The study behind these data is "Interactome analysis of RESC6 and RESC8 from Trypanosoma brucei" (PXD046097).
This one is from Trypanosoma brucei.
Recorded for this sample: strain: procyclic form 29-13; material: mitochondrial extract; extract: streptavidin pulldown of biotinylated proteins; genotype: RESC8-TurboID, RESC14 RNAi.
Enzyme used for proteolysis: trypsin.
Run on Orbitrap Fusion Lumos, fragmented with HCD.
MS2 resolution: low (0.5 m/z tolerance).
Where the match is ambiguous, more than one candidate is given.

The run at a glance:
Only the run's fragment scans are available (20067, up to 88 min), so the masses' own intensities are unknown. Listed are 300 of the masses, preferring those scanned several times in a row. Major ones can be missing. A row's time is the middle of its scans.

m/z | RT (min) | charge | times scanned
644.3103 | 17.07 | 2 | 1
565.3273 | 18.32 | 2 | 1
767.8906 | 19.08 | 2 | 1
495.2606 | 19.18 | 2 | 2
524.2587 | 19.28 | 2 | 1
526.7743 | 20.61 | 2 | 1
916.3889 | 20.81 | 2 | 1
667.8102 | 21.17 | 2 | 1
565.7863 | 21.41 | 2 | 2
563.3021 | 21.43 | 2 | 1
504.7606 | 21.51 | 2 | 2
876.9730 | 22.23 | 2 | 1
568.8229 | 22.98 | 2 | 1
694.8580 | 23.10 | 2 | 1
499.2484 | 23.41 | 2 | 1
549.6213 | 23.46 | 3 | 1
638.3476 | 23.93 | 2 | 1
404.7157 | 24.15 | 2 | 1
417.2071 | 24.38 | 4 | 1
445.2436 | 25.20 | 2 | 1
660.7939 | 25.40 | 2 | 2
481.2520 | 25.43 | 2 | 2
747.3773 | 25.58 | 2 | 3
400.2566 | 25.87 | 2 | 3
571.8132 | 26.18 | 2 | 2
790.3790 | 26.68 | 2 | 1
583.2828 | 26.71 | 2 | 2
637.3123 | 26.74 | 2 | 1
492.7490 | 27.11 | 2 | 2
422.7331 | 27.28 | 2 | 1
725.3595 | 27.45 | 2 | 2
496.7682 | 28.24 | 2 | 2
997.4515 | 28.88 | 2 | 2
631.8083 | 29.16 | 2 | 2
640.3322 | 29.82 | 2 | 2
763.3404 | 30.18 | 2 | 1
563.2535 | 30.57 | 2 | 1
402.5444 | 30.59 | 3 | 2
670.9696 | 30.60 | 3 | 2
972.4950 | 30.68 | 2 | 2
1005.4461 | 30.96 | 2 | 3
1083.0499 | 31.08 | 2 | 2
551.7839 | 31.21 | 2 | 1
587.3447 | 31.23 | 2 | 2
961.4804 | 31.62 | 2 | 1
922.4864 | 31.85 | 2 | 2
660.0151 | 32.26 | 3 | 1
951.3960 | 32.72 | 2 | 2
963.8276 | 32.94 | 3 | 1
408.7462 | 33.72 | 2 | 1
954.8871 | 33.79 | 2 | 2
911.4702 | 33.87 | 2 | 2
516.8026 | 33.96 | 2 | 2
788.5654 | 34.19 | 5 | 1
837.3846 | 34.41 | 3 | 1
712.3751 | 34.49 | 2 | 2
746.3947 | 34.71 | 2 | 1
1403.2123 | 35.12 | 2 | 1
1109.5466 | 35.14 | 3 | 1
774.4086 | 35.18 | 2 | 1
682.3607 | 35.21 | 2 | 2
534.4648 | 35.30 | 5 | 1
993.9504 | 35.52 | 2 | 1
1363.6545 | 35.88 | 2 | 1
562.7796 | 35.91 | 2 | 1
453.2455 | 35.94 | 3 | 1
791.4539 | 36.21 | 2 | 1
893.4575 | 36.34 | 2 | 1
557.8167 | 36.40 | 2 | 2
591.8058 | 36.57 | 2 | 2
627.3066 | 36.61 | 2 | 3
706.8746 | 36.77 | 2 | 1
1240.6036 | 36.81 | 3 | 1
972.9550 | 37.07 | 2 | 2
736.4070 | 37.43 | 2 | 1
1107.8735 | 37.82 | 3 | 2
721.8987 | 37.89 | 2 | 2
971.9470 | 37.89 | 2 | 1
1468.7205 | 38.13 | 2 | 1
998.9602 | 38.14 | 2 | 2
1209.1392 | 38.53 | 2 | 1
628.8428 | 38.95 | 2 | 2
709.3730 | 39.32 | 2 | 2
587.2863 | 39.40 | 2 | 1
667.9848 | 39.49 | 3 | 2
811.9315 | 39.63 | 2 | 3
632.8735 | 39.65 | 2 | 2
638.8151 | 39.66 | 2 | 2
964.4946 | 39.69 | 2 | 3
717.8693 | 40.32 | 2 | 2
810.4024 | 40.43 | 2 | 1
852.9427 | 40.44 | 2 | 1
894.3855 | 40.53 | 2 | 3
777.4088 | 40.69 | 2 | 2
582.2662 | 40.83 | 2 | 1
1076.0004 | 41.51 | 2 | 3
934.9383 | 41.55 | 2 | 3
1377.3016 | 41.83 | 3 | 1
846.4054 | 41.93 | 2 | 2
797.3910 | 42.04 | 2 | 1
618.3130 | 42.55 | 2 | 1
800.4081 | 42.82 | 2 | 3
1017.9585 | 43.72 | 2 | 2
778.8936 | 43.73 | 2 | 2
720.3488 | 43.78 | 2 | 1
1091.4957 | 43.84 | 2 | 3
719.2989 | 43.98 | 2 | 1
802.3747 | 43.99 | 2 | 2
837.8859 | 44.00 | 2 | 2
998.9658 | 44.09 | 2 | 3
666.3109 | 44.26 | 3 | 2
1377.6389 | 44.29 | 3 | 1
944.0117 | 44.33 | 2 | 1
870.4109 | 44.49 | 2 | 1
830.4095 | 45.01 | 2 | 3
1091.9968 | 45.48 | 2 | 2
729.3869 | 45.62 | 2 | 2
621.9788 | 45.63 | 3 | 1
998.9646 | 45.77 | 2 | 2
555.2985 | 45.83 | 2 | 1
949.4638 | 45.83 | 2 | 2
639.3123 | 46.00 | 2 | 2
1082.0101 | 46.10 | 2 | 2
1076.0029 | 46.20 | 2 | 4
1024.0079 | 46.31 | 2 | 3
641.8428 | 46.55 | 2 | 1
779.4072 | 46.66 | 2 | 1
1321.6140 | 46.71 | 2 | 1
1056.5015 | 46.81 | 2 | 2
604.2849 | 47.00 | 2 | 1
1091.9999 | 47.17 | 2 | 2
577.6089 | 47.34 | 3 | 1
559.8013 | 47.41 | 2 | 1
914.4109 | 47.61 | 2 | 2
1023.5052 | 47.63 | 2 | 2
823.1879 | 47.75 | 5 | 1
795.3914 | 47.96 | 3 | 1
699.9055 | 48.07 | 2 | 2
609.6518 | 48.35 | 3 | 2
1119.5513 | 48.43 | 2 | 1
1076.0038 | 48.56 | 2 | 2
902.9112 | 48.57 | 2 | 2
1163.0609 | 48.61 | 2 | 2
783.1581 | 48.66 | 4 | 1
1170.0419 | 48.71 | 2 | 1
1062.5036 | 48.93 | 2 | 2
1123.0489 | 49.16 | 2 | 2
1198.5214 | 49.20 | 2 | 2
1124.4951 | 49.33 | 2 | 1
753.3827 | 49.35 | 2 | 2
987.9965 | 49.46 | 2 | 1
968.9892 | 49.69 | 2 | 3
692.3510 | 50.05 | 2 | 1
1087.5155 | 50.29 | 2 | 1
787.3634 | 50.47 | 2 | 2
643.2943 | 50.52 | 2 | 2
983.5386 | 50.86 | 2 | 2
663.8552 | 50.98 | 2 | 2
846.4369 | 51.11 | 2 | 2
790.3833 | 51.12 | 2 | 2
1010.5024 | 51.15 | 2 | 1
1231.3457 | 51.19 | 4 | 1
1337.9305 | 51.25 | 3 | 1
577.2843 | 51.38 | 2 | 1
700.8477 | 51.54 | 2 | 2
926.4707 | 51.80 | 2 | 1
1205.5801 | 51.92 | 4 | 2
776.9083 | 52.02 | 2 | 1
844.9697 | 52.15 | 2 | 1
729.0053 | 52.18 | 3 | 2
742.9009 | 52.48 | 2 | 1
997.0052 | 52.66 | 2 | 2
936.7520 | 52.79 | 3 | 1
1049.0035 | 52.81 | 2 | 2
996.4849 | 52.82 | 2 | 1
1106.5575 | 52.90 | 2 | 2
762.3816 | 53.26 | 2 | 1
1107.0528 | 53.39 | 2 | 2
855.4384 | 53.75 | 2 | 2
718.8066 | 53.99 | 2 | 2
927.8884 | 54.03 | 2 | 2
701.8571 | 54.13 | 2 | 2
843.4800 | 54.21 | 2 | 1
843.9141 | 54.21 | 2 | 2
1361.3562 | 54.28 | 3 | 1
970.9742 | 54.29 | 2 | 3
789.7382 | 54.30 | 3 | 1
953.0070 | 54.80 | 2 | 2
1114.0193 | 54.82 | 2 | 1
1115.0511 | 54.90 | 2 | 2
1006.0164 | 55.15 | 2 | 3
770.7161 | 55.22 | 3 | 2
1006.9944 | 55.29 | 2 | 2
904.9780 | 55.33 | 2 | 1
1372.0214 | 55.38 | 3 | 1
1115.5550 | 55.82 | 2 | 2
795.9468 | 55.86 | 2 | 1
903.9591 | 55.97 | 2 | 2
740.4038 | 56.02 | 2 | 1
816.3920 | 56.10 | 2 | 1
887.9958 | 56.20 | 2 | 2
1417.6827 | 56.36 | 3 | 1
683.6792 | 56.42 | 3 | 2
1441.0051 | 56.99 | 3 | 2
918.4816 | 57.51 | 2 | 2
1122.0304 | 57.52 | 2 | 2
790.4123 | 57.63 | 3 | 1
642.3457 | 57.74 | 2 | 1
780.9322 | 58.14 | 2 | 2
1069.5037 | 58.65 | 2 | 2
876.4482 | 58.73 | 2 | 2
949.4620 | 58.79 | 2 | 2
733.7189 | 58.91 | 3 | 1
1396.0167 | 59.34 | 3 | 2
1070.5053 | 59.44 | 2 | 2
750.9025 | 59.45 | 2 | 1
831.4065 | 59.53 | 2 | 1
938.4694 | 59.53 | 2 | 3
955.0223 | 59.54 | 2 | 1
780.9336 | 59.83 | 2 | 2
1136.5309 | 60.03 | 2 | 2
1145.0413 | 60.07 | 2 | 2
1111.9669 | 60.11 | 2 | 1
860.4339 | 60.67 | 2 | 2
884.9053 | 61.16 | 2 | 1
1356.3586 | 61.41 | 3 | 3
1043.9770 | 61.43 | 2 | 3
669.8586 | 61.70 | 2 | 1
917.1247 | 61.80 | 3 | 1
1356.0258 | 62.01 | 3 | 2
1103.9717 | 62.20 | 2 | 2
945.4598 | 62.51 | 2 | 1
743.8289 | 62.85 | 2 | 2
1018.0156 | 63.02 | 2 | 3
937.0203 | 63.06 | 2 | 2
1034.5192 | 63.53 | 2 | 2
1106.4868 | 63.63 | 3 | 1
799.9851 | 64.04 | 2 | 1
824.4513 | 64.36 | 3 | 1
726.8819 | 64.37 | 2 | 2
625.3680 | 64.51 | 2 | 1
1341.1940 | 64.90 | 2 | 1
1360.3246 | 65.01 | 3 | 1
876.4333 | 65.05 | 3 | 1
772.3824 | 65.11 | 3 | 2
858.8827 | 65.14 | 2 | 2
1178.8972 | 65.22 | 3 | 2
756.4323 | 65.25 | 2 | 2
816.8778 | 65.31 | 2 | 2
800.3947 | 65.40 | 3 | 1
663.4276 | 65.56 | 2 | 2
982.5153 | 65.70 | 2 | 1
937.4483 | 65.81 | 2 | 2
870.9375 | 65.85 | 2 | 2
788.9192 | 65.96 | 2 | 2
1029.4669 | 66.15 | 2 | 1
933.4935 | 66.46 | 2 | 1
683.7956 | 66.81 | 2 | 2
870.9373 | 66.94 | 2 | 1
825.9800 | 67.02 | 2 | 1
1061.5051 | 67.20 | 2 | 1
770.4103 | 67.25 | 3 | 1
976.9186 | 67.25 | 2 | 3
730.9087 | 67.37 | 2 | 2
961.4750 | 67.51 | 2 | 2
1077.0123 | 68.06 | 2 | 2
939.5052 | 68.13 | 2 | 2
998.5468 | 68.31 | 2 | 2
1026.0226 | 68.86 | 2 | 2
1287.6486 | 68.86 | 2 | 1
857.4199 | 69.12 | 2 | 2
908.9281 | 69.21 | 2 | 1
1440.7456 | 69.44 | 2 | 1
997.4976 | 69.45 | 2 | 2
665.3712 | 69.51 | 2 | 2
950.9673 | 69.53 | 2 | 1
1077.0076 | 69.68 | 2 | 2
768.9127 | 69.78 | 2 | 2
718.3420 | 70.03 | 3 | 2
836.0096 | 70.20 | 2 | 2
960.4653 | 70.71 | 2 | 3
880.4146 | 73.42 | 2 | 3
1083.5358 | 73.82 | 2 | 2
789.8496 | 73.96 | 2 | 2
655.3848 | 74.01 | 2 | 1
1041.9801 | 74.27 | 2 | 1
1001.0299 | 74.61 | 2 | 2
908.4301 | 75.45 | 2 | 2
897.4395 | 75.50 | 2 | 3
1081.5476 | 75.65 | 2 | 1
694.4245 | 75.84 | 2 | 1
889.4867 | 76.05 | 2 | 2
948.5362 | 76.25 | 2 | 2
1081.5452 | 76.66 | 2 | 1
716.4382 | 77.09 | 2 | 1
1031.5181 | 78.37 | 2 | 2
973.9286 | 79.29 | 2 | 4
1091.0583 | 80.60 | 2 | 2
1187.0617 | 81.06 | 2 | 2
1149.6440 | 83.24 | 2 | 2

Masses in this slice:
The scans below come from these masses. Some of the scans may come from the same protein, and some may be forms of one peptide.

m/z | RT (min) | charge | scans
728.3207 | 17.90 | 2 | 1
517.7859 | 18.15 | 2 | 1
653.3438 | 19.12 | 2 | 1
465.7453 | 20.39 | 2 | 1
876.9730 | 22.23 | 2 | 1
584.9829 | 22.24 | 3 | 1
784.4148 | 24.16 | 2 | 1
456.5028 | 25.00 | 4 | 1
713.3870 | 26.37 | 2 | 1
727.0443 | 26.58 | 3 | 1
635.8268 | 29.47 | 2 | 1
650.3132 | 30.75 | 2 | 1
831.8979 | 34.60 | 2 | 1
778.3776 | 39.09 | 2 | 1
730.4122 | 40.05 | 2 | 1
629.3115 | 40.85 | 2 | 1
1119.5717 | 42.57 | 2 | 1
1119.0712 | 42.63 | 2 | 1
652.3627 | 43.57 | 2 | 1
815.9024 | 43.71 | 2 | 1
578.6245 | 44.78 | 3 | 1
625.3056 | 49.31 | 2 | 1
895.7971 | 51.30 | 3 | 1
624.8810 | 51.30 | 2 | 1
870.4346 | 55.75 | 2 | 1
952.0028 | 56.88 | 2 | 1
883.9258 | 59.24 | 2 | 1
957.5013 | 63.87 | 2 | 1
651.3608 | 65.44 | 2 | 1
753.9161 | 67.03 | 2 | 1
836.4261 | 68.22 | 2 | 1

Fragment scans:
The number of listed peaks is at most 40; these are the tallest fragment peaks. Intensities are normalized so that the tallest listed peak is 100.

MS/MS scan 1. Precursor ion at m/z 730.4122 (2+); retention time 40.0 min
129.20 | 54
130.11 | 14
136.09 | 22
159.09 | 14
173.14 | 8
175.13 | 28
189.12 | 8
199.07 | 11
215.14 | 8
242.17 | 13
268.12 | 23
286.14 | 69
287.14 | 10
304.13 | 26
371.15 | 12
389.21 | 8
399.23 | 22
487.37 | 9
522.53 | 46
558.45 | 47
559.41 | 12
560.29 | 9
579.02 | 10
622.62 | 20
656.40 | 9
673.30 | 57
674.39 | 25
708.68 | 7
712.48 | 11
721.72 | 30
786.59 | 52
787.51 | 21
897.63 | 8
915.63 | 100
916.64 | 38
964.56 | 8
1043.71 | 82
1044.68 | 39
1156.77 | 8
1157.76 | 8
Top hit: DTSIKEIDAALKR (near certain)
Ions assigned: {"175.13": "y1", "189.12": "a2", "199.07": "b2-H2O", "286.14": "b3-H2O", "304.13": "b3", "389.21": "a4", "399.23": "b4-H2O", "487.37": "y4", "522.53": "y9 2+", "558.45": "y5", "559.41": "y5 M+1", "579.02": "y10 2+", "622.62": "y11 2+", "656.40": "b6-H2O or y6-NH3", "673.30": "y6 or y12 2+", "721.72": "p-H2O 2+", "786.59": "y7", "787.51": "b7", "897.63": "y8-H2O", "915.63": "y8", "916.64": "y8 M+1", "1043.71": "y9", "1156.77": "y10"}

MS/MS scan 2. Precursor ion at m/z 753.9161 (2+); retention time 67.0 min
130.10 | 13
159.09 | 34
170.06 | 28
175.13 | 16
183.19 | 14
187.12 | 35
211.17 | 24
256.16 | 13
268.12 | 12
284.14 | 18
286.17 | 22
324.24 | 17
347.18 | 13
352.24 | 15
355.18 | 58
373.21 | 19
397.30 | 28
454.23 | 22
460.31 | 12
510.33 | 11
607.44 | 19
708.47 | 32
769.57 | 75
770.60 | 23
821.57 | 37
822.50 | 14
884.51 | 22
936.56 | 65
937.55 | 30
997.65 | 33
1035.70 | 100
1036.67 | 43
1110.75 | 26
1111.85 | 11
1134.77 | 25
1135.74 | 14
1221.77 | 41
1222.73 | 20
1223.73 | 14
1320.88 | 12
Top hit: ADVSVVDLTFIATR (near certain)
Ions assigned: {"159.09": "a2", "170.06": "b2-NH3", "175.13": "y1", "187.12": "b2", "268.12": "b3-H2O", "286.17": "b3", "347.18": "y3", "355.18": "b4-H2O", "373.21": "b4", "454.23": "b5-H2O", "460.31": "y4", "607.44": "y5", "708.47": "y6", "821.57": "y7", "822.50": "y7 M+1", "936.56": "y8", "937.55": "y8 M+1", "1035.70": "y9", "1036.67": "y9 M+1", "1134.77": "y10", "1135.74": "y10 M+1", "1221.77": "y11", "1222.73": "y11 M+1", "1320.88": "y12"}

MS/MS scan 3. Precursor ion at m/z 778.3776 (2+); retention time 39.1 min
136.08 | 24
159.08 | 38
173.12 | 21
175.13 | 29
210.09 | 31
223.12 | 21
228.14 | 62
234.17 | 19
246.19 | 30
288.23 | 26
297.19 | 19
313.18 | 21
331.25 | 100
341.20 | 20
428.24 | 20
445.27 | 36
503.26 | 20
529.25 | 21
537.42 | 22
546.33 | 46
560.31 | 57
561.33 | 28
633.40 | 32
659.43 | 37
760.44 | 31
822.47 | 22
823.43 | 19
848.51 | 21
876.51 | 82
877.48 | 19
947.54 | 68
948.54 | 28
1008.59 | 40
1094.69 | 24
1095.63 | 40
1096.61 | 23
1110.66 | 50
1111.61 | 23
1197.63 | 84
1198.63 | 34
Top hit: GTSLSYAGC(cam)ITNPSK (near certain)
Ions assigned: {"136.08": "imm Y", "159.08": "b2", "228.14": "b3-H2O", "234.17": "y2", "246.19": "b3", "313.18": "y3-H2O", "331.25": "y3", "341.20": "b4-H2O", "428.24": "b5-H2O or y4-NH3", "445.27": "y4", "529.25": "y5-NH3", "546.33": "y5", "659.43": "y6", "876.51": "y8", "877.48": "y8 M+1", "947.54": "y9", "948.54": "y9 M+1", "1110.66": "y10", "1111.61": "b11", "1197.63": "y11", "1198.63": "y11 M+1"}

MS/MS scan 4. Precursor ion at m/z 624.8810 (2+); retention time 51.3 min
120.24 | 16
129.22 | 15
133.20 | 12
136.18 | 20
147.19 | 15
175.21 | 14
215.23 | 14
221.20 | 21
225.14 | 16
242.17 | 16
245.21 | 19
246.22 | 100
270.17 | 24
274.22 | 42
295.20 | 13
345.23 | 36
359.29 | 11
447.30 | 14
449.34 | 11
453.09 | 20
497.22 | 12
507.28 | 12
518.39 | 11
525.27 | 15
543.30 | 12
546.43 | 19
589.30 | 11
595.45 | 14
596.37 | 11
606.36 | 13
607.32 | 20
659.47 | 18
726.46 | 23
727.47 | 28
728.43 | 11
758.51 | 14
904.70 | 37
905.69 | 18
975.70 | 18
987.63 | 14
Top hit: C(cam)LAPLVHVLVK (near certain)
Ions assigned: {"129.22": "y1-H2O", "133.20": "a1", "147.19": "y1", "246.22": "y2 or a2", "274.22": "b2", "345.23": "b3", "359.29": "y3", "453.09": "y8 2+", "595.45": "y5", "904.70": "y8", "905.69": "y8 M+1", "975.70": "y9"}

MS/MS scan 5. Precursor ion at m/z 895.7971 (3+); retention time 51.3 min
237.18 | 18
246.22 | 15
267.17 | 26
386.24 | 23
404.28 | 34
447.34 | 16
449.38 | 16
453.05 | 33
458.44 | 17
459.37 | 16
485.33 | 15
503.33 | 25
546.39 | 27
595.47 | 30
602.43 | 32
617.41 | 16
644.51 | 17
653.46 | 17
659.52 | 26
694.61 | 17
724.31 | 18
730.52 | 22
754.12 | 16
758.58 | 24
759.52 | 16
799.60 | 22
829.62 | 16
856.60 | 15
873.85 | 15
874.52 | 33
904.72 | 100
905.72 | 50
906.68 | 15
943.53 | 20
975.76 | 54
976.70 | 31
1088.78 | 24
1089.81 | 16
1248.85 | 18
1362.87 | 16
Compared with scan 4, the neutral mass is about 1436.62 Da heavier. Shared peaks include scan 4's y5, y8, y8 2+ and y9.
Top hit: EHHVVSNASC(cam)TTNC(cam)LAPLVHVLVK (near certain)
Ions assigned: {"246.22": "y2", "267.17": "b2", "386.24": "b3-H2O", "404.28": "b3", "453.05": "y8 2+", "458.44": "y4", "485.33": "b4-H2O", "503.33": "b4", "595.47": "y5", "602.43": "b5", "653.46": "b12-H2O 2+", "694.61": "y6", "799.60": "b14 2+", "874.52": "b8", "904.72": "y8", "905.72": "y8 M+1", "943.53": "b9-H2O", "975.76": "y9", "976.70": "y9 M+1", "1088.78": "y10", "1089.81": "y10 M+1", "1248.85": "y11", "1362.87": "y12"}

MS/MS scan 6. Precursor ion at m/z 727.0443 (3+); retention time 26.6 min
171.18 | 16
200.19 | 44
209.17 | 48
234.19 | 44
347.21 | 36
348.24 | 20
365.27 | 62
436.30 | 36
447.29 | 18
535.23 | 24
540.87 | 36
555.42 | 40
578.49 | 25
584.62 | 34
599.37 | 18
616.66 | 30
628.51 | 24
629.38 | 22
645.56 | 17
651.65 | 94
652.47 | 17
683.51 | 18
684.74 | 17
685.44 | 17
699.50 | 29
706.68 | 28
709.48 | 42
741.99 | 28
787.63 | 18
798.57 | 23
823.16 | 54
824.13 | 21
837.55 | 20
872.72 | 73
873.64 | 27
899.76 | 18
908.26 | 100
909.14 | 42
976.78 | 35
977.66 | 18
Top hit: NLHAVASNDTYRPGVHNVSK (near certain)
Ions assigned: {"200.19": "a2", "234.19": "y2", "347.21": "b7 2+ or b3-H2O", "365.27": "b3", "436.30": "b4", "447.29": "y4", "535.23": "b5", "616.66": "b17 3+", "651.65": "y18 3+", "683.51": "y6", "787.63": "y14 2+", "798.57": "b15 2+", "823.16": "y15 2+", "837.55": "y8", "872.72": "y16 2+", "908.26": "y17 2+", "976.78": "y18 2+"}

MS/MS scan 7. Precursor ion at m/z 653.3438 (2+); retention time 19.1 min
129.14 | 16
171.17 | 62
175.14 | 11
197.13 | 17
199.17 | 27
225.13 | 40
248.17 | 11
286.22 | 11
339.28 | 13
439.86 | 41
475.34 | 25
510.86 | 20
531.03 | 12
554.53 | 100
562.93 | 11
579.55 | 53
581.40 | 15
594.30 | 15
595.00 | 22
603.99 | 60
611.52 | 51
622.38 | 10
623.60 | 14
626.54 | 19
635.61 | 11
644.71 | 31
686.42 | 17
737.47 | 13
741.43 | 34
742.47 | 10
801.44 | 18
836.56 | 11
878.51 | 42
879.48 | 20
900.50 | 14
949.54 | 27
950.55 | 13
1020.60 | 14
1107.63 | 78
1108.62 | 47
Top hit: unknown

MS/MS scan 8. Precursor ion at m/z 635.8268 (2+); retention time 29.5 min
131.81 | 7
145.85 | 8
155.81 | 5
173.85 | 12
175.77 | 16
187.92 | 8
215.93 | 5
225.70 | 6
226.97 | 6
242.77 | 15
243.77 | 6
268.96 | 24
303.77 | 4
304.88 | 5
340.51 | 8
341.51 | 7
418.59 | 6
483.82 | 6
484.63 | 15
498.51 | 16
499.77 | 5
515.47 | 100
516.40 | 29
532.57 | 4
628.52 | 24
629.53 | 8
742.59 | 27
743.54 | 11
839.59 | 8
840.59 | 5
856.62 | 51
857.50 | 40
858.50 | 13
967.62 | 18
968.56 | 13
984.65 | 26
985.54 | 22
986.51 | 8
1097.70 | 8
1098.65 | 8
Top hit: ATLQN(deam)NLPNER (toss-up); alternatively ATLQNN(deam)LPNER (long shot); alternatively ATLQ(deam)NNLPNER (long shot)
Ions assigned (top candidate): {"498.51": "y4-NH3", "515.47": "y4", "516.40": "y4 M+1", "628.52": "y5", "629.53": "y5 M+1", "742.59": "y6", "743.54": "y6 M+1", "839.59": "y7-H2O", "857.50": "y7", "858.50": "y7 M+1", "967.62": "b9", "968.56": "b9 M+1"}

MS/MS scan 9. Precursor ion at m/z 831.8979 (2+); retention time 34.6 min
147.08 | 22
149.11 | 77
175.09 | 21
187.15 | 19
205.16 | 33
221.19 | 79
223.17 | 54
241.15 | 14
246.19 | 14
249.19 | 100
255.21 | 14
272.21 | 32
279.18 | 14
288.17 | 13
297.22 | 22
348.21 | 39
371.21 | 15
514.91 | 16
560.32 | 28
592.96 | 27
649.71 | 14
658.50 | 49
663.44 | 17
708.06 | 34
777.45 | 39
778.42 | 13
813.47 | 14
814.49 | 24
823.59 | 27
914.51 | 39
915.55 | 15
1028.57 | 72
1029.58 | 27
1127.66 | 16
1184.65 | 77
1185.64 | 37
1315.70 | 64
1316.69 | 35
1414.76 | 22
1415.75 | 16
Top hit: TFVMGVNHNNYNPR (near certain)
Ions assigned: {"175.09": "y1", "221.19": "a2", "249.19": "b2", "255.21": "y2-NH3", "272.21": "y2", "348.21": "b3", "514.91": "y8 2+", "592.96": "y10 2+", "658.50": "y11 2+", "663.44": "y5", "708.06": "y12 2+", "777.45": "y6", "778.42": "y6 M+1", "914.51": "y7", "915.55": "y7 M+1", "1028.57": "y8", "1029.58": "y8 M+1", "1127.66": "y9", "1184.65": "y10", "1185.64": "y10 M+1", "1315.70": "y11", "1316.69": "y11 M+1", "1414.76": "y12", "1415.75": "y12 M+1"}

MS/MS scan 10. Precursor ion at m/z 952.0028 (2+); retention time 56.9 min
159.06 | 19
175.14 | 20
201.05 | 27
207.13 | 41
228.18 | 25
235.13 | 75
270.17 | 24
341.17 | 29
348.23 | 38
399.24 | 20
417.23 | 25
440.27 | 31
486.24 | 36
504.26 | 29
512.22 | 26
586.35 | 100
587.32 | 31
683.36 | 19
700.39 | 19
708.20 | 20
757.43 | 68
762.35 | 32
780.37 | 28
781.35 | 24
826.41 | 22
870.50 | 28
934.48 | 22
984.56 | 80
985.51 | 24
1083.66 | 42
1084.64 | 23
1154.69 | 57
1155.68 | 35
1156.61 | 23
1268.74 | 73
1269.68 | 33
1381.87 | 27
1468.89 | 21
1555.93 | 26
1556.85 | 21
Top hit: SFISSINAVNLGNPNEVK (near certain)
Ions assigned: {"207.13": "a2", "228.18": "y2-H2O", "235.13": "b2", "348.23": "b3", "417.23": "b4-H2O", "504.26": "b5-H2O", "586.35": "y5", "587.32": "y5 M+1", "683.36": "y6-NH3", "700.39": "y6", "757.43": "y7", "870.50": "y8", "984.56": "y9", "985.51": "y9 M+1", "1083.66": "y10", "1084.64": "y10 M+1", "1154.69": "y11", "1155.68": "y11 M+1", "1268.74": "y12", "1269.68": "y12 M+1", "1381.87": "y13", "1468.89": "y14", "1555.93": "y15", "1556.85": "y15 M+1"}

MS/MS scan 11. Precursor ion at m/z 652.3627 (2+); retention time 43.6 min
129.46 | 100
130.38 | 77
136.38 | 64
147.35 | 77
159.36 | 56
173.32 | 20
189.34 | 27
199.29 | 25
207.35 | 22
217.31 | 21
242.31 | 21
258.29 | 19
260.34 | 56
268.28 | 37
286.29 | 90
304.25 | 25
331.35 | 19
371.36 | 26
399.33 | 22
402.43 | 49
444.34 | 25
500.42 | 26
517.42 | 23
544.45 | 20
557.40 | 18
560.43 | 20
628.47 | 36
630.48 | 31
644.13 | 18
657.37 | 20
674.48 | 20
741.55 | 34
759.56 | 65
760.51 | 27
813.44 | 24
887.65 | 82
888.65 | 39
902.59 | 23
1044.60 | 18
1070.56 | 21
Relative to scan 1, the neutral mass is about 156.10 Da lighter. Shared peaks include that scan's b3. Moved by the same mass: scan 1's y4 to 331.35 (y3 here), y5 to 402.43 (y4 here), y7 to 630.48 (y6 here), y8 to 759.56 (y7 here), y9 to 887.65 (y8 here).
Top hit: DTSIKEIDAALK (near certain)
Ions assigned: {"147.35": "y1", "189.34": "a2", "199.29": "b2-H2O", "217.31": "b2", "242.31": "y2-H2O", "260.34": "y2", "286.29": "b3-H2O", "304.25": "b3", "331.35": "y3", "371.36": "y7-H2O 2+", "399.33": "b4-H2O", "402.43": "y4", "444.34": "y8 2+", "500.42": "y5-NH3", "517.42": "y5", "544.45": "y10 2+", "630.48": "y6", "657.37": "b6-NH3", "674.48": "b6", "759.56": "y7", "760.51": "y7 M+1", "887.65": "y8", "888.65": "y8 M+1", "902.59": "b8", "1044.60": "b10"}

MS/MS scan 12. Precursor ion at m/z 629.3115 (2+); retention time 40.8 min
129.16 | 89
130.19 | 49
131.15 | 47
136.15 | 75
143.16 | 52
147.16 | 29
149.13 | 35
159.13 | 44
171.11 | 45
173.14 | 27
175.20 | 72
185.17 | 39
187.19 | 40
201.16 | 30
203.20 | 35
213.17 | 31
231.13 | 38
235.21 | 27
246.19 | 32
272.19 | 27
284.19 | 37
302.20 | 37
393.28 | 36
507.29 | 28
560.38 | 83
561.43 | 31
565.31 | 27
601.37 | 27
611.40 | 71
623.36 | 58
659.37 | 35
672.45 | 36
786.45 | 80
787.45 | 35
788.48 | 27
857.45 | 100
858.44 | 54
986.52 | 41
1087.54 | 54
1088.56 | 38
Top hit: VATEAYTEAFR (near certain)
Ions assigned: {"136.15": "imm Y", "143.16": "a2", "171.11": "b2", "175.20": "y1", "272.19": "b3", "393.28": "y3", "623.36": "y5", "786.45": "y6", "787.45": "y6 M+1", "857.45": "y7", "858.44": "y7 M+1", "986.52": "y8", "1087.54": "y9", "1088.56": "y9 M+1"}

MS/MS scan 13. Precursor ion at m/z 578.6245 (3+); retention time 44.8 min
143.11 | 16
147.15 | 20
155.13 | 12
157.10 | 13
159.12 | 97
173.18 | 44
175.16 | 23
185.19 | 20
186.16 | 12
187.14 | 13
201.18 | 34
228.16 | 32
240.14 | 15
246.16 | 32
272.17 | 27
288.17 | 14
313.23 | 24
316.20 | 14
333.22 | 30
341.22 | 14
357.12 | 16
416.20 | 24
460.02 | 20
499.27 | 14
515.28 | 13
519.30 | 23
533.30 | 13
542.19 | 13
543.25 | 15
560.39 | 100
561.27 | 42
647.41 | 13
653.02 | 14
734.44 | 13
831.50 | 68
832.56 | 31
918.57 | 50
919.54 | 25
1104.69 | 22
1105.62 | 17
Top hit: TGSLAAEWSPSKGEWK (near certain)
Ions assigned: {"147.15": "y1", "228.16": "b3-H2O", "246.16": "b3", "316.20": "y2-NH3", "333.22": "y2", "341.22": "b4-H2O", "416.20": "y7 2+", "460.02": "y8 2+", "519.30": "y4", "647.41": "y5", "653.02": "y11 2+", "734.44": "y6", "831.50": "y7", "832.56": "y7 M+1", "918.57": "y8", "919.54": "y8 M+1", "1104.69": "y9", "1105.62": "y9 M+1"}

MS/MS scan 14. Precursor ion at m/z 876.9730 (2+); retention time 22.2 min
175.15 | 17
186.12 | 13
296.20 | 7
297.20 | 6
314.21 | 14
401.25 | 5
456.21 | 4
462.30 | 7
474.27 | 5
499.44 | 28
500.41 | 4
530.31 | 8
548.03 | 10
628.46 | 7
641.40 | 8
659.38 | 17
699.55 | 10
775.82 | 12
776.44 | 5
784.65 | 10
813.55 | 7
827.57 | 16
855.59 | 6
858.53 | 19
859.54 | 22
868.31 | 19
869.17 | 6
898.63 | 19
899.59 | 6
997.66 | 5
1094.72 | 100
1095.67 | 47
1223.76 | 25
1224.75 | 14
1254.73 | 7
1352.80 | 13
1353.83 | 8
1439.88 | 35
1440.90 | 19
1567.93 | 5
Top hit: GKQSEEPVAQAEPVKR (near certain)
Ions assigned: {"175.15": "y1", "186.12": "b2", "296.20": "b3-H2O", "314.21": "b3", "401.25": "b4", "499.44": "y4", "500.41": "y4 M+1", "530.31": "b5", "548.03": "y10 2+", "628.46": "y5", "641.40": "b6-H2O", "659.38": "b6", "699.55": "y6", "784.65": "y14 2+", "827.57": "y7", "855.59": "b8", "868.31": "p-H2O 2+", "898.63": "y8", "899.59": "y8 M+1", "997.66": "y9", "1094.72": "y10", "1095.67": "y10 M+1", "1223.76": "y11", "1224.75": "y11 M+1", "1254.73": "b12", "1352.80": "y12", "1353.83": "y12 M+1", "1439.88": "y13", "1440.90": "y13 M+1", "1567.93": "y14"}

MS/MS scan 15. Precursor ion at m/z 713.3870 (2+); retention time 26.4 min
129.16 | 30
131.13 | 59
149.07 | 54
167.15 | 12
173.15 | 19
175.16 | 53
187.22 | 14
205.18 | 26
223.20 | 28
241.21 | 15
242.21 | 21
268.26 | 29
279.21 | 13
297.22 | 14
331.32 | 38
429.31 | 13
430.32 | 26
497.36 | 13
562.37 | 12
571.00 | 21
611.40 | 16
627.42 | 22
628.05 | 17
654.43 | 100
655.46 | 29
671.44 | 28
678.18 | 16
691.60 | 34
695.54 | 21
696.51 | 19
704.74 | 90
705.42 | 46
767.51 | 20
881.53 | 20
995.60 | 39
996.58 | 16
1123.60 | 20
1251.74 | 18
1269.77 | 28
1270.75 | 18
Top hit: ATLQNNLPNERR (near certain)
Ions assigned: {"173.15": "b2", "175.16": "y1", "268.26": "b3-H2O", "331.32": "y2", "571.00": "y9 2+", "627.42": "y10 2+", "654.43": "y5-NH3", "655.46": "y5-NH3 M+1", "671.44": "y5", "678.18": "y11 2+", "704.74": "p-H2O 2+", "767.51": "y6-NH3", "881.53": "y7-NH3", "995.60": "y8-NH3", "996.58": "y8-NH3 M+1", "1123.60": "y9-NH3", "1251.74": "b11"}

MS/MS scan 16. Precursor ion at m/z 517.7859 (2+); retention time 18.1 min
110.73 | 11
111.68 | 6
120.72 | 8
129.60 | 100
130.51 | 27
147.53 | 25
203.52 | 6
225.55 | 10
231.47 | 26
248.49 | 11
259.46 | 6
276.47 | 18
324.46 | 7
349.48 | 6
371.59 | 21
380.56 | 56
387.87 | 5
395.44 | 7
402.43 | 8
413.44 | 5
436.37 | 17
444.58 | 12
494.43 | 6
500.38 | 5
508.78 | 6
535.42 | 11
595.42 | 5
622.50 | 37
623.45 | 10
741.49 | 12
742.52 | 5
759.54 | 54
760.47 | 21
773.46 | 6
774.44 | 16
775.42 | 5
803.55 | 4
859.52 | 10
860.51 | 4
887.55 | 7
Top hit: FKHSVSTTK (near certain)
Ions assigned: {"147.53": "y1", "248.49": "y2 or a2", "276.47": "b2", "349.48": "y3", "371.59": "y7-H2O 2+", "380.56": "y7 2+", "395.44": "b3-H2O", "413.44": "b3", "436.37": "y4", "444.58": "y8 2+", "500.38": "b4", "535.42": "y5", "622.50": "y6", "623.45": "y6 M+1", "741.49": "y7-H2O", "759.54": "y7", "760.47": "y7 M+1", "887.55": "y8"}

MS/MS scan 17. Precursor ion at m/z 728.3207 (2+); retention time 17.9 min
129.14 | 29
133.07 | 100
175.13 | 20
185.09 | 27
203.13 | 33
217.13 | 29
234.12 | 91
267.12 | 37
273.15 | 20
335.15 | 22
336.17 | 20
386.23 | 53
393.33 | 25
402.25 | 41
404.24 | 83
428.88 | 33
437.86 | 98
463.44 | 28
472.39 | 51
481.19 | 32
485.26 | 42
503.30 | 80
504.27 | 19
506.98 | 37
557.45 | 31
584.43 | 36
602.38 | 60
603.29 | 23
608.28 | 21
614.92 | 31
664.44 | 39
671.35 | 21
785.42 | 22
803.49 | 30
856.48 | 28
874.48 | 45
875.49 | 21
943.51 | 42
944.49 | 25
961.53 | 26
Relative to scan 5, the neutral mass is about 1229.74 Da lighter. The peaks in common include that scan's b2, b3, b4, b5 and b8. Moved by the same mass: that scan's y12 to 133.07 (y1 here).
Top hit: EHHVVSNASC(cam)TTN (near certain)
Ions assigned: {"133.07": "y1", "217.13": "y2-NH3", "234.12": "y2", "267.12": "b2", "335.15": "y3", "386.23": "b3-H2O", "402.25": "b7 2+", "404.24": "b3", "437.86": "b8 2+", "485.26": "b4-H2O", "503.30": "b4", "504.27": "b4 M+1", "584.43": "b5-H2O", "602.38": "b5", "603.29": "b5 M+1", "671.35": "b6-H2O", "785.42": "b7-H2O", "803.49": "b7", "856.48": "b8-H2O", "874.48": "b8", "875.49": "b8 M+1", "943.51": "b9-H2O", "961.53": "b9"}

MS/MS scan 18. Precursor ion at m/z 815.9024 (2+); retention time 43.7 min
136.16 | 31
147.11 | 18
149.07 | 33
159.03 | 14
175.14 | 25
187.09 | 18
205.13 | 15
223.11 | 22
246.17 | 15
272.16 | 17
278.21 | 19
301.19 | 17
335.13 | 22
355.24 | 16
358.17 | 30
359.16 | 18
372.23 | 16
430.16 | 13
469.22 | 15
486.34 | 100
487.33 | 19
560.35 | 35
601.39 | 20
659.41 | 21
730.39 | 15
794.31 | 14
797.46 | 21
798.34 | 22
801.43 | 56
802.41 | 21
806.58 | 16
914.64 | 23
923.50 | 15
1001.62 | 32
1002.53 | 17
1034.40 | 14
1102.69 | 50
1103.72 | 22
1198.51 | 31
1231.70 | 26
Top hit: VGDGAETSIAEDPLTR (near certain)
Ions assigned: {"175.14": "y1", "272.16": "b3", "301.19": "a4", "372.23": "a5", "486.34": "y4", "487.33": "y4 M+1", "601.39": "y5", "730.39": "y6", "801.43": "y7", "802.41": "y7 M+1", "914.64": "y8", "1001.62": "y9", "1002.53": "y9 M+1", "1102.69": "y10", "1103.72": "y10 M+1", "1231.70": "y11"}

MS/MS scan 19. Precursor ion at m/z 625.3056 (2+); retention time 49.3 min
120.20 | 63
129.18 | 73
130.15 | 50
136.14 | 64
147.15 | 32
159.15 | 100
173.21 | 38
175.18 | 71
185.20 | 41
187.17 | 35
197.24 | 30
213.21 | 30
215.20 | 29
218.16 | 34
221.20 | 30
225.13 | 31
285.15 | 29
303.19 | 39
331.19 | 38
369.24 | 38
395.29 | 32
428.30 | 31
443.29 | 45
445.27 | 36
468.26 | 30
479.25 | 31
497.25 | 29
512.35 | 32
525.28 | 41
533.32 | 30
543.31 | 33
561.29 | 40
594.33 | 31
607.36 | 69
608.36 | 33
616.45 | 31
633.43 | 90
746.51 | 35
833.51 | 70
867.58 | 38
Top hit: ETWSIGC(cam)LQR (very likely)
Ions assigned: {"159.15": "imm W", "175.18": "y1", "285.15": "y2-H2O", "303.19": "y2", "616.45": "p-H2O 2+", "633.43": "y5", "746.51": "y6", "833.51": "y7"}

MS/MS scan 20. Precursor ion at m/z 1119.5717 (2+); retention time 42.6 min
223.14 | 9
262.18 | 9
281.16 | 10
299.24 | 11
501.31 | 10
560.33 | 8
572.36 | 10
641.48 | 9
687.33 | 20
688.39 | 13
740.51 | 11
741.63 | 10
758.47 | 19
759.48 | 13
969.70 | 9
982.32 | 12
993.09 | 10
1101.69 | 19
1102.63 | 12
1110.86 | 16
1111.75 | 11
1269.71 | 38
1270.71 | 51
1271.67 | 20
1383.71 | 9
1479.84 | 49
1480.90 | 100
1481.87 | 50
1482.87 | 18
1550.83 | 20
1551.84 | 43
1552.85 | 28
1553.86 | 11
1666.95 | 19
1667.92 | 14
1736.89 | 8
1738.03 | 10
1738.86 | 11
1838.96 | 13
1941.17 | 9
Top hit: KAVTTADAPLPSC(cam)TFNTTVSR via the M+1 peak (very likely)
Ions assigned: {"262.18": "y2", "281.16": "b3-H2O", "299.24": "b3", "501.31": "b5", "572.36": "b6", "687.33": "b7", "740.51": "b8-H2O or y13 2+", "758.47": "b8", "1269.71": "y11", "1479.84": "y13", "1550.83": "y14", "1736.89": "y16", "1738.03": "y16 M+1"}

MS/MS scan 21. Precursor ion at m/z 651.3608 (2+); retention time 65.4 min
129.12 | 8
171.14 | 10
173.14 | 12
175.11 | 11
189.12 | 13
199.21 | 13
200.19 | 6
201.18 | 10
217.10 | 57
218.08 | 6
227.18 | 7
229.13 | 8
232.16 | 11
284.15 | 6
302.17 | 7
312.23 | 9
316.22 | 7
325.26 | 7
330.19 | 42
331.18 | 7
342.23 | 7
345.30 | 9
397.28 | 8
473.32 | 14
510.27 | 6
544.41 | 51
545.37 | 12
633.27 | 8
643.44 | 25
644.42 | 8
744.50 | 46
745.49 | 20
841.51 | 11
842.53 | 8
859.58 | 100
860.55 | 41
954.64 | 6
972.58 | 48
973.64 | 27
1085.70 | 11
Top hit: TDLLDTVAQLGR (near certain)
Ions assigned: {"175.11": "y1", "189.12": "a2", "199.21": "b2-H2O", "217.10": "b2", "232.16": "y2", "302.17": "a3", "312.23": "b3-H2O", "330.19": "b3", "345.30": "y3", "473.32": "y4", "544.41": "y5", "545.37": "y5 M+1", "643.44": "y6", "644.42": "y6 M+1", "744.50": "y7", "745.49": "y7 M+1", "841.51": "y8-H2O", "859.58": "y8", "860.55": "y8 M+1", "954.64": "y9-H2O", "972.58": "y9", "973.64": "y9 M+1", "1085.70": "y10"}

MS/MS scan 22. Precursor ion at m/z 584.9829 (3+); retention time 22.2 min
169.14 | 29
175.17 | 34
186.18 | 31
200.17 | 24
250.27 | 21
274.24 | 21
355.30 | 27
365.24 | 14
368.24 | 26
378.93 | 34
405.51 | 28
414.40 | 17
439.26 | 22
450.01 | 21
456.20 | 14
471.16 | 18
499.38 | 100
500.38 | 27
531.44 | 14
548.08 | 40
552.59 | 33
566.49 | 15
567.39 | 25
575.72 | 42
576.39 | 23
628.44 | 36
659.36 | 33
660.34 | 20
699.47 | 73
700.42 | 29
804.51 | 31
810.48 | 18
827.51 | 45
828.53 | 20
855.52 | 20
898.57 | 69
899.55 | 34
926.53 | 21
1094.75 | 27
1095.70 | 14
The same neutral mass as scan 14, at another charge and at about the same time. Recurring here: that scan's y1, y4, y5, y6, y7, y8, y10 and y10 2+.
Top hit: GKQSEEPVAQAEPVKR (near certain)
Ions assigned: {"169.14": "b2-NH3", "175.17": "y1", "186.18": "b2", "250.27": "y4 2+", "378.93": "b7 2+", "414.40": "y7 2+", "450.01": "y8 2+", "499.38": "y4", "500.38": "y4 M+1", "548.08": "y10 2+", "628.44": "y5", "659.36": "b6", "699.47": "y6", "700.42": "y6 M+1", "810.48": "y7-NH3", "827.51": "y7", "828.53": "y7 M+1", "855.52": "b8", "898.57": "y8", "899.55": "y8 M+1", "926.53": "b9", "1094.75": "y10", "1095.70": "y10 M+1"}

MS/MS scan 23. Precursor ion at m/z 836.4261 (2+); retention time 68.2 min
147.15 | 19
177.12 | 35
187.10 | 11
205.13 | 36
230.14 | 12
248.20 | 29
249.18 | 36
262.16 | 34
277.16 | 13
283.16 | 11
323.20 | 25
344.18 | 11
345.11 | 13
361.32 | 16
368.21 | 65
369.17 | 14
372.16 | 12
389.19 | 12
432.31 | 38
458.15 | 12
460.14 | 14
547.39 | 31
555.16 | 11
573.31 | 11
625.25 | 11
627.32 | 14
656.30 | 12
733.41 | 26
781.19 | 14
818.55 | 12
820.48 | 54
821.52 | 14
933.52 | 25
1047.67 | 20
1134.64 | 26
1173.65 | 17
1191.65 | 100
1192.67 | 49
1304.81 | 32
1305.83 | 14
Top hit: GFYLGSNLSWDALTK (near certain)
Ions assigned: {"147.15": "y1", "177.12": "a2", "187.10": "b2-H2O", "205.13": "b2", "230.14": "y2-H2O", "248.20": "y2", "344.18": "y3-NH3", "361.32": "y3", "368.21": "b3", "369.17": "b3 M+1", "432.31": "y4", "547.39": "y5", "625.25": "b6", "733.41": "y6", "820.48": "y7", "821.52": "y7 M+1", "933.52": "y8", "1047.67": "y9", "1134.64": "y10", "1173.65": "y11-H2O", "1191.65": "y11", "1192.67": "y11 M+1", "1304.81": "y12", "1305.83": "y12 M+1"}

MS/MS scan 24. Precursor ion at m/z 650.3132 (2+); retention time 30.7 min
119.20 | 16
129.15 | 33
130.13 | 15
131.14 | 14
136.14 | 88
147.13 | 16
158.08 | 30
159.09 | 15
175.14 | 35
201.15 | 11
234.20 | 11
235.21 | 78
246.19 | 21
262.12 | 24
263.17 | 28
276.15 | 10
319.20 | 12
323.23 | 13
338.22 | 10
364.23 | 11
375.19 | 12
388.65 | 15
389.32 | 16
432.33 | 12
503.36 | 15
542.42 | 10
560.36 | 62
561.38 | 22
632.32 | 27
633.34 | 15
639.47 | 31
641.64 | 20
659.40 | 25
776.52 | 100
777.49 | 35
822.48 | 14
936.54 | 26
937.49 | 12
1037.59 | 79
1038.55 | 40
Top hit: YVTC(cam)PNQVYR (near certain)
Ions assigned: {"158.08": "y1-NH3", "175.14": "y1", "235.21": "a2", "246.19": "b2-NH3", "263.17": "b2", "338.22": "y2", "364.23": "b3", "641.64": "p-H2O 2+", "776.52": "y6", "777.49": "y6 M+1", "936.54": "y7", "937.49": "y7 M+1", "1037.59": "y8", "1038.55": "y8 M+1"}

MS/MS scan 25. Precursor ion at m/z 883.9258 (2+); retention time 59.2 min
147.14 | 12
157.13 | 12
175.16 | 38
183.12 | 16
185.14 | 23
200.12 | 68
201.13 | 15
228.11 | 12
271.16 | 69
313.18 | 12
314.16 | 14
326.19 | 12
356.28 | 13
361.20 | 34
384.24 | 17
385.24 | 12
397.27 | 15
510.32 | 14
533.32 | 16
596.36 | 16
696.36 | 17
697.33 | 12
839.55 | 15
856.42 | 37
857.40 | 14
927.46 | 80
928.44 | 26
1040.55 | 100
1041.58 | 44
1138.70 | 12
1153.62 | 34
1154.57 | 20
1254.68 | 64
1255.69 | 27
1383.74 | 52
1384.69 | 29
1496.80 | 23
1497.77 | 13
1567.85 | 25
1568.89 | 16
Top hit: AQALETILAC(cam)YGDADR (near certain)
Ions assigned: {"157.13": "y1-H2O", "175.16": "y1", "183.12": "b2-NH3", "200.12": "b2", "271.16": "b3", "356.28": "a4", "361.20": "y3", "384.24": "b4", "533.32": "y5", "596.36": "b6-H2O", "696.36": "y6", "856.42": "y7", "857.40": "y7 M+1", "927.46": "y8", "928.44": "y8 M+1", "1040.55": "y9", "1041.58": "y9 M+1", "1153.62": "y10", "1154.57": "y10 M+1", "1254.68": "y11", "1255.69": "y11 M+1", "1383.74": "y12", "1384.69": "y12 M+1", "1496.80": "y13", "1497.77": "y13 M+1", "1567.85": "y14", "1568.89": "y14 M+1"}

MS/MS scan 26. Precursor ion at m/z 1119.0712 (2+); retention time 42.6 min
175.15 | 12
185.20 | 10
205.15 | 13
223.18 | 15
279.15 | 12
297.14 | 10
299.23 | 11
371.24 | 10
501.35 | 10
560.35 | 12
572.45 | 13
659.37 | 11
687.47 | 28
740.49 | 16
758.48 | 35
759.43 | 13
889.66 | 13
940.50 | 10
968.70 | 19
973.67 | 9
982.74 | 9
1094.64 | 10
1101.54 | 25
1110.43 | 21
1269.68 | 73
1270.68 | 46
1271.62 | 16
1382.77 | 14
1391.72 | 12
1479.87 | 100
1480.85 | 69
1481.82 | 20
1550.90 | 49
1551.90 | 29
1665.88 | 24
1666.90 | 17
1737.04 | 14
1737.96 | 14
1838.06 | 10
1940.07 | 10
Top hit: KAVTTADAPLPSC(cam)TFNTTVSR (very likely)
Ions assigned: {"175.15": "y1", "299.23": "b3", "501.35": "b5", "572.45": "b6", "659.37": "a7 or y6-H2O", "687.47": "b7", "740.49": "b8-H2O", "758.48": "b8", "759.43": "b8 M+1", "968.70": "b10", "1110.43": "p-H2O 2+", "1269.68": "y11", "1270.68": "y11 M+1", "1382.77": "y12", "1479.87": "y13", "1480.85": "y13 M+1", "1550.90": "y14", "1551.90": "y14 M+1", "1665.88": "y15", "1666.90": "y15 M+1", "1737.04": "y16", "1737.96": "y16 M+1", "1838.06": "y17"}

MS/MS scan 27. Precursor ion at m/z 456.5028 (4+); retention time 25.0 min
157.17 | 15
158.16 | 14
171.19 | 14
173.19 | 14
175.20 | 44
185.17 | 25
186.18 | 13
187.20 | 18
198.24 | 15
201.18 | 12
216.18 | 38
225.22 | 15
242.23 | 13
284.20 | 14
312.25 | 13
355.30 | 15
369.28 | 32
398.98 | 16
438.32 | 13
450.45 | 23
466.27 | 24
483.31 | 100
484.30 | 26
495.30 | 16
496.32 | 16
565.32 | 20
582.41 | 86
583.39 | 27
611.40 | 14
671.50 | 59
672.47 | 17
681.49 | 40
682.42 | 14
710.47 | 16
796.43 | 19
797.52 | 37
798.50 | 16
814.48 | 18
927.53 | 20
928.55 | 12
Top hit: SKPSVAKDDTLVVNGHR (near certain)
Ions assigned: {"157.17": "y1-H2O or b3 2+", "175.20": "y1", "185.17": "y3 2+", "198.24": "b2-H2O", "216.18": "b2", "242.23": "y4 2+", "312.25": "y2", "369.28": "y3", "466.27": "y4-NH3", "483.31": "y4", "484.30": "y4 M+1", "565.32": "y5-NH3", "582.41": "y5", "583.39": "y5 M+1", "681.49": "y6", "682.42": "y6 M+1"}

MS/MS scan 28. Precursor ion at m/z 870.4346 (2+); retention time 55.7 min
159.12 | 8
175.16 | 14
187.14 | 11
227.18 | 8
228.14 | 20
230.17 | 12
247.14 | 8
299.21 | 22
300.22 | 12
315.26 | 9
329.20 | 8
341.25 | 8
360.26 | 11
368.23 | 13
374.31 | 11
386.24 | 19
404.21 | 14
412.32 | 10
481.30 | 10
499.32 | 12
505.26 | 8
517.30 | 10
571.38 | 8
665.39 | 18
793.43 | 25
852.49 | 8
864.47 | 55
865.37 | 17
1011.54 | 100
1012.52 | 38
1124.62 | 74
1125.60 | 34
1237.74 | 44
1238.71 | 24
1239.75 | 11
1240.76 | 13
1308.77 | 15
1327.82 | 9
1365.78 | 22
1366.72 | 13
Top hit: VSSTGALLFAQC(cam)MAQR (near certain)
Ions assigned: {"159.12": "a2", "175.16": "y1", "187.14": "b2", "374.31": "y3", "404.21": "a5", "505.26": "y4", "665.39": "y5", "793.43": "y6", "864.47": "y7", "865.37": "y7 M+1", "1011.54": "y8", "1012.52": "y8 M+1", "1124.62": "y9", "1125.60": "y9 M+1", "1237.74": "y10", "1238.71": "y10 M+1", "1308.77": "y11", "1365.78": "y12"}

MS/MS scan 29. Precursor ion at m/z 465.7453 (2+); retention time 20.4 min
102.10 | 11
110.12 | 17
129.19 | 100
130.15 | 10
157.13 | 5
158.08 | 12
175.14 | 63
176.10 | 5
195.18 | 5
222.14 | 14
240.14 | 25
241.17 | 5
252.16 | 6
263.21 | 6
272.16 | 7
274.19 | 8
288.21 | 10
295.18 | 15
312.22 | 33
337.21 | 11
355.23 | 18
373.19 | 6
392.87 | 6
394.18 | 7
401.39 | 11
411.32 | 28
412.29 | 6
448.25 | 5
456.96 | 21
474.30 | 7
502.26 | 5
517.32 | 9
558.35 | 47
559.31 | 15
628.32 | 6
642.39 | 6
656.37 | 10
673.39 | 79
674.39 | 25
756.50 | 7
Top hit: EKDFVHR (near certain)
Ions assigned: {"102.10": "a1", "110.12": "imm H", "157.13": "y1-H2O", "158.08": "y1-NH3", "175.14": "y1", "240.14": "b2-H2O", "295.18": "y2-NH3", "312.22": "y2", "337.21": "y5 2+", "355.23": "b3-H2O", "373.19": "b3", "394.18": "y3-NH3", "401.39": "y6 2+", "411.32": "y3", "412.29": "y3 M+1", "456.96": "p-H2O 2+", "502.26": "b4-H2O", "558.35": "y4", "559.31": "y4 M+1", "656.37": "y5-NH3", "673.39": "y5", "674.39": "y5 M+1", "756.50": "b6"}

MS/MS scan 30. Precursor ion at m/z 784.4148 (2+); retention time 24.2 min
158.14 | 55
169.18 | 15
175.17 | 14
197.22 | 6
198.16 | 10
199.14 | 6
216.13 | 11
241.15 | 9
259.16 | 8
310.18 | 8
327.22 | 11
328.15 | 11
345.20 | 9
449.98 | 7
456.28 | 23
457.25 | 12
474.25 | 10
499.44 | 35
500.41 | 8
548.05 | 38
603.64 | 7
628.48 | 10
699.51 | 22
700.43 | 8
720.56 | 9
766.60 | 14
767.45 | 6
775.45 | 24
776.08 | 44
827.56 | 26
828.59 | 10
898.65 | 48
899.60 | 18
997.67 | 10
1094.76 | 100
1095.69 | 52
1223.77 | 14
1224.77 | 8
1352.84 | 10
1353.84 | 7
Relative to scan 22, the neutral mass is about 185.11 Da lighter. Shared peaks include that scan's y4, y5, y6, y7, y8, y8 2+, y10 and y10 2+. Shifted by that mass: scan 22's b6 to 474.25 (b4 here).
Top hit: QSEEPVAQAEPVKR (near certain)
Ions assigned: {"158.14": "y1-NH3", "175.17": "y1", "198.16": "b2-H2O", "216.13": "b2", "327.22": "b3-H2O", "345.20": "b3", "449.98": "y8 2+", "456.28": "b4-H2O", "474.25": "b4", "499.44": "y4", "500.41": "y4 M+1", "548.05": "y10 2+", "603.64": "y11-H2O 2+", "628.48": "y5", "699.51": "y6", "700.43": "y6 M+1", "720.56": "y13 2+", "775.45": "p-H2O 2+", "827.56": "y7", "828.59": "y7 M+1", "898.65": "y8", "899.60": "y8 M+1", "997.67": "y9", "1094.76": "y10", "1095.69": "y10 M+1", "1223.77": "y11", "1224.77": "y11 M+1", "1352.84": "y12", "1353.84": "y12 M+1"}

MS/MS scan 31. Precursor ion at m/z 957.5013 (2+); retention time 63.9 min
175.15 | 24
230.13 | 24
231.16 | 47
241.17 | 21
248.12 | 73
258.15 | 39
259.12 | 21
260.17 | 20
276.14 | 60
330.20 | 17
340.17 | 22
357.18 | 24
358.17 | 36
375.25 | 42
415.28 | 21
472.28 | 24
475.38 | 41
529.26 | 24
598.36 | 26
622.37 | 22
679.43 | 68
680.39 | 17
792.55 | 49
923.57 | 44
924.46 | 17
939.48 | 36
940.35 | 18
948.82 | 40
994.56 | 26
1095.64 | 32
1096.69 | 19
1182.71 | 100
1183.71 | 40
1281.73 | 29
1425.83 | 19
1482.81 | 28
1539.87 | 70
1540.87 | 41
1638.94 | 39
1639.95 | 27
Top hit: QFVGGGSVSTAMLGFSQLK (near certain)
Ions assigned: {"248.12": "a2", "258.15": "b2-H2O", "276.14": "b2", "357.18": "b3-H2O", "358.17": "b3-NH3", "375.25": "b3", "415.28": "b4-NH3", "472.28": "b5-NH3", "475.38": "y4", "529.26": "b6-NH3", "622.37": "y5", "679.43": "y6", "680.39": "y6 M+1", "792.55": "y7", "923.57": "y8", "924.46": "y8 M+1", "948.82": "p-H2O 2+", "994.56": "y9", "1095.64": "y10", "1096.69": "y10 M+1", "1182.71": "y11", "1183.71": "y11 M+1", "1281.73": "y12", "1425.83": "y14", "1482.81": "y15", "1539.87": "y16", "1540.87": "y16 M+1", "1638.94": "y17", "1639.95": "y17 M+1"}

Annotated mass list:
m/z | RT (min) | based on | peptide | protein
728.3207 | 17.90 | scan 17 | EHHVVSNASC(cam)TTN | a variant or close relative of Glyceraldehyde-3-phosphate dehydrogenase, glycosomal (P22512)
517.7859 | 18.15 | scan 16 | FKHSVSTTK | Glyceraldehyde-3-phosphate dehydrogenase, glycosomal (P22512)
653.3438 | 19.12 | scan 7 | unassigned | -
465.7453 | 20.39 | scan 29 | EKDFVHR | Uncharacterized protein (Q385S6)
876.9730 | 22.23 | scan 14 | GKQSEEPVAQAEPVKR | Archaic translocase outer mitochondrial membrane 40 (Q38E31)
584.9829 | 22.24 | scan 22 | GKQSEEPVAQAEPVKR | Archaic translocase outer mitochondrial membrane 40 (Q38E31)
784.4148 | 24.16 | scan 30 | QSEEPVAQAEPVKR | Archaic translocase outer mitochondrial membrane 40 (Q38E31)
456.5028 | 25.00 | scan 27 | SKPSVAKDDTLVVNGHR | Glyceraldehyde-3-phosphate dehydrogenase, glycosomal (P22512)
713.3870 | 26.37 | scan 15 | ATLQNNLPNERR | Glyceraldehyde-3-phosphate dehydrogenase, glycosomal (P22512)
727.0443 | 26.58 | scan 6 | NLHAVASNDTYRPGVHNVSK | Uncharacterized protein (Q385S6)
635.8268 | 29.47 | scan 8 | ATLQN(deam)NLPNER (site uncertain) | Glyceraldehyde-3-phosphate dehydrogenase, glycosomal (P22512)
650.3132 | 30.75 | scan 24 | YVTC(cam)PNQVYR | Uncharacterized protein (Q385S6)
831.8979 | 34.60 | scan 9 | TFVMGVNHNNYNPR | Glyceraldehyde-3-phosphate dehydrogenase, glycosomal (P22512)
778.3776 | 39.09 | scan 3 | GTSLSYAGC(cam)ITNPSK | Archaic translocase outer mitochondrial membrane 40 (Q38E31)
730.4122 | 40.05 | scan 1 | DTSIKEIDAALKR | Glyceraldehyde-3-phosphate dehydrogenase, glycosomal (P22512)
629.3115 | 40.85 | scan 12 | VATEAYTEAFR | Uncharacterized protein (Q385S6)
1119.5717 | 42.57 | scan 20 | KAVTTADAPLPSC(cam)TFNTTVSR via the M+1 peak | Uncharacterized protein (Q385S6)
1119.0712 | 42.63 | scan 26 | KAVTTADAPLPSC(cam)TFNTTVSR | Uncharacterized protein (Q385S6)
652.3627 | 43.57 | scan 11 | DTSIKEIDAALK | Glyceraldehyde-3-phosphate dehydrogenase, glycosomal (P22512)
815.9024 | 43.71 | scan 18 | VGDGAETSIAEDPLTR | Thioredoxin domain-containing protein (Q581Q5)
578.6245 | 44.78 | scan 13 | TGSLAAEWSPSKGEWK | Archaic translocase outer mitochondrial membrane 40 (Q38E31)
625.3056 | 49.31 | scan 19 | ETWSIGC(cam)LQR | Uncharacterized protein (Q386C8)
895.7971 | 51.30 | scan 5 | EHHVVSNASC(cam)TTNC(cam)LAPLVHVLVK | a variant or close relative of Glyceraldehyde-3-phosphate dehydrogenase, glycosomal (P22512)
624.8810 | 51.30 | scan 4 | C(cam)LAPLVHVLVK | Glyceraldehyde-3-phosphate dehydrogenase, glycosomal (P22512)
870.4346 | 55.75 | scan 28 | VSSTGALLFAQC(cam)MAQR | Archaic translocase outer mitochondrial membrane 40 (Q38E31)
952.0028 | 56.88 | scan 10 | SFISSINAVNLGNPNEVK | Thioredoxin domain-containing protein (Q581Q5)
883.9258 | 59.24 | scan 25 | AQALETILAC(cam)YGDADR | Uncharacterized protein (Q389U7)
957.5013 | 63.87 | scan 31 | QFVGGGSVSTAMLGFSQLK | Archaic translocase outer mitochondrial membrane 40 (Q38E31)
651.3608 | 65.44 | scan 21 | TDLLDTVAQLGR | Uncharacterized protein (Q385S6)
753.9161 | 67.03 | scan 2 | ADVSVVDLTFIATR | Glyceraldehyde-3-phosphate dehydrogenase, glycosomal (P22512)
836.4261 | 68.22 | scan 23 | GFYLGSNLSWDALTK | Archaic translocase outer mitochondrial membrane 40 (Q38E31)

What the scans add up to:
- Scans 1, 2, 4, 5, 8, 9, 11, 15, 16, 17 and 27: 11 peptides of Glyceraldehyde-3-phosphate dehydrogenase, glycosomal (P22512) or of its close relatives.
- Scans 3, 13, 14, 22, 23, 28, 30 and 31: 7 peptides of Archaic translocase outer mitochondrial membrane 40 (Tb09.211.1240, Q38E31). These scans cover residues 8-23, 150-165, 209-254 and 293-311 of its 351 residues.
- Scans 6, 12, 20, 21, 24, 26 and 29: 6 peptides of Uncharacterized protein (Tb11.02.2530, Q385S6). These scans cover residues 19-30, 38-58, 124-130, 152-162, 212-221 and 246-265 of its 272 residues.
- Scans 10 and 18: 2 peptides of Thioredoxin domain-containing protein (Tb04.2L9.1300, Q581Q5). These scans cover residues 61-94 of its 157 residues.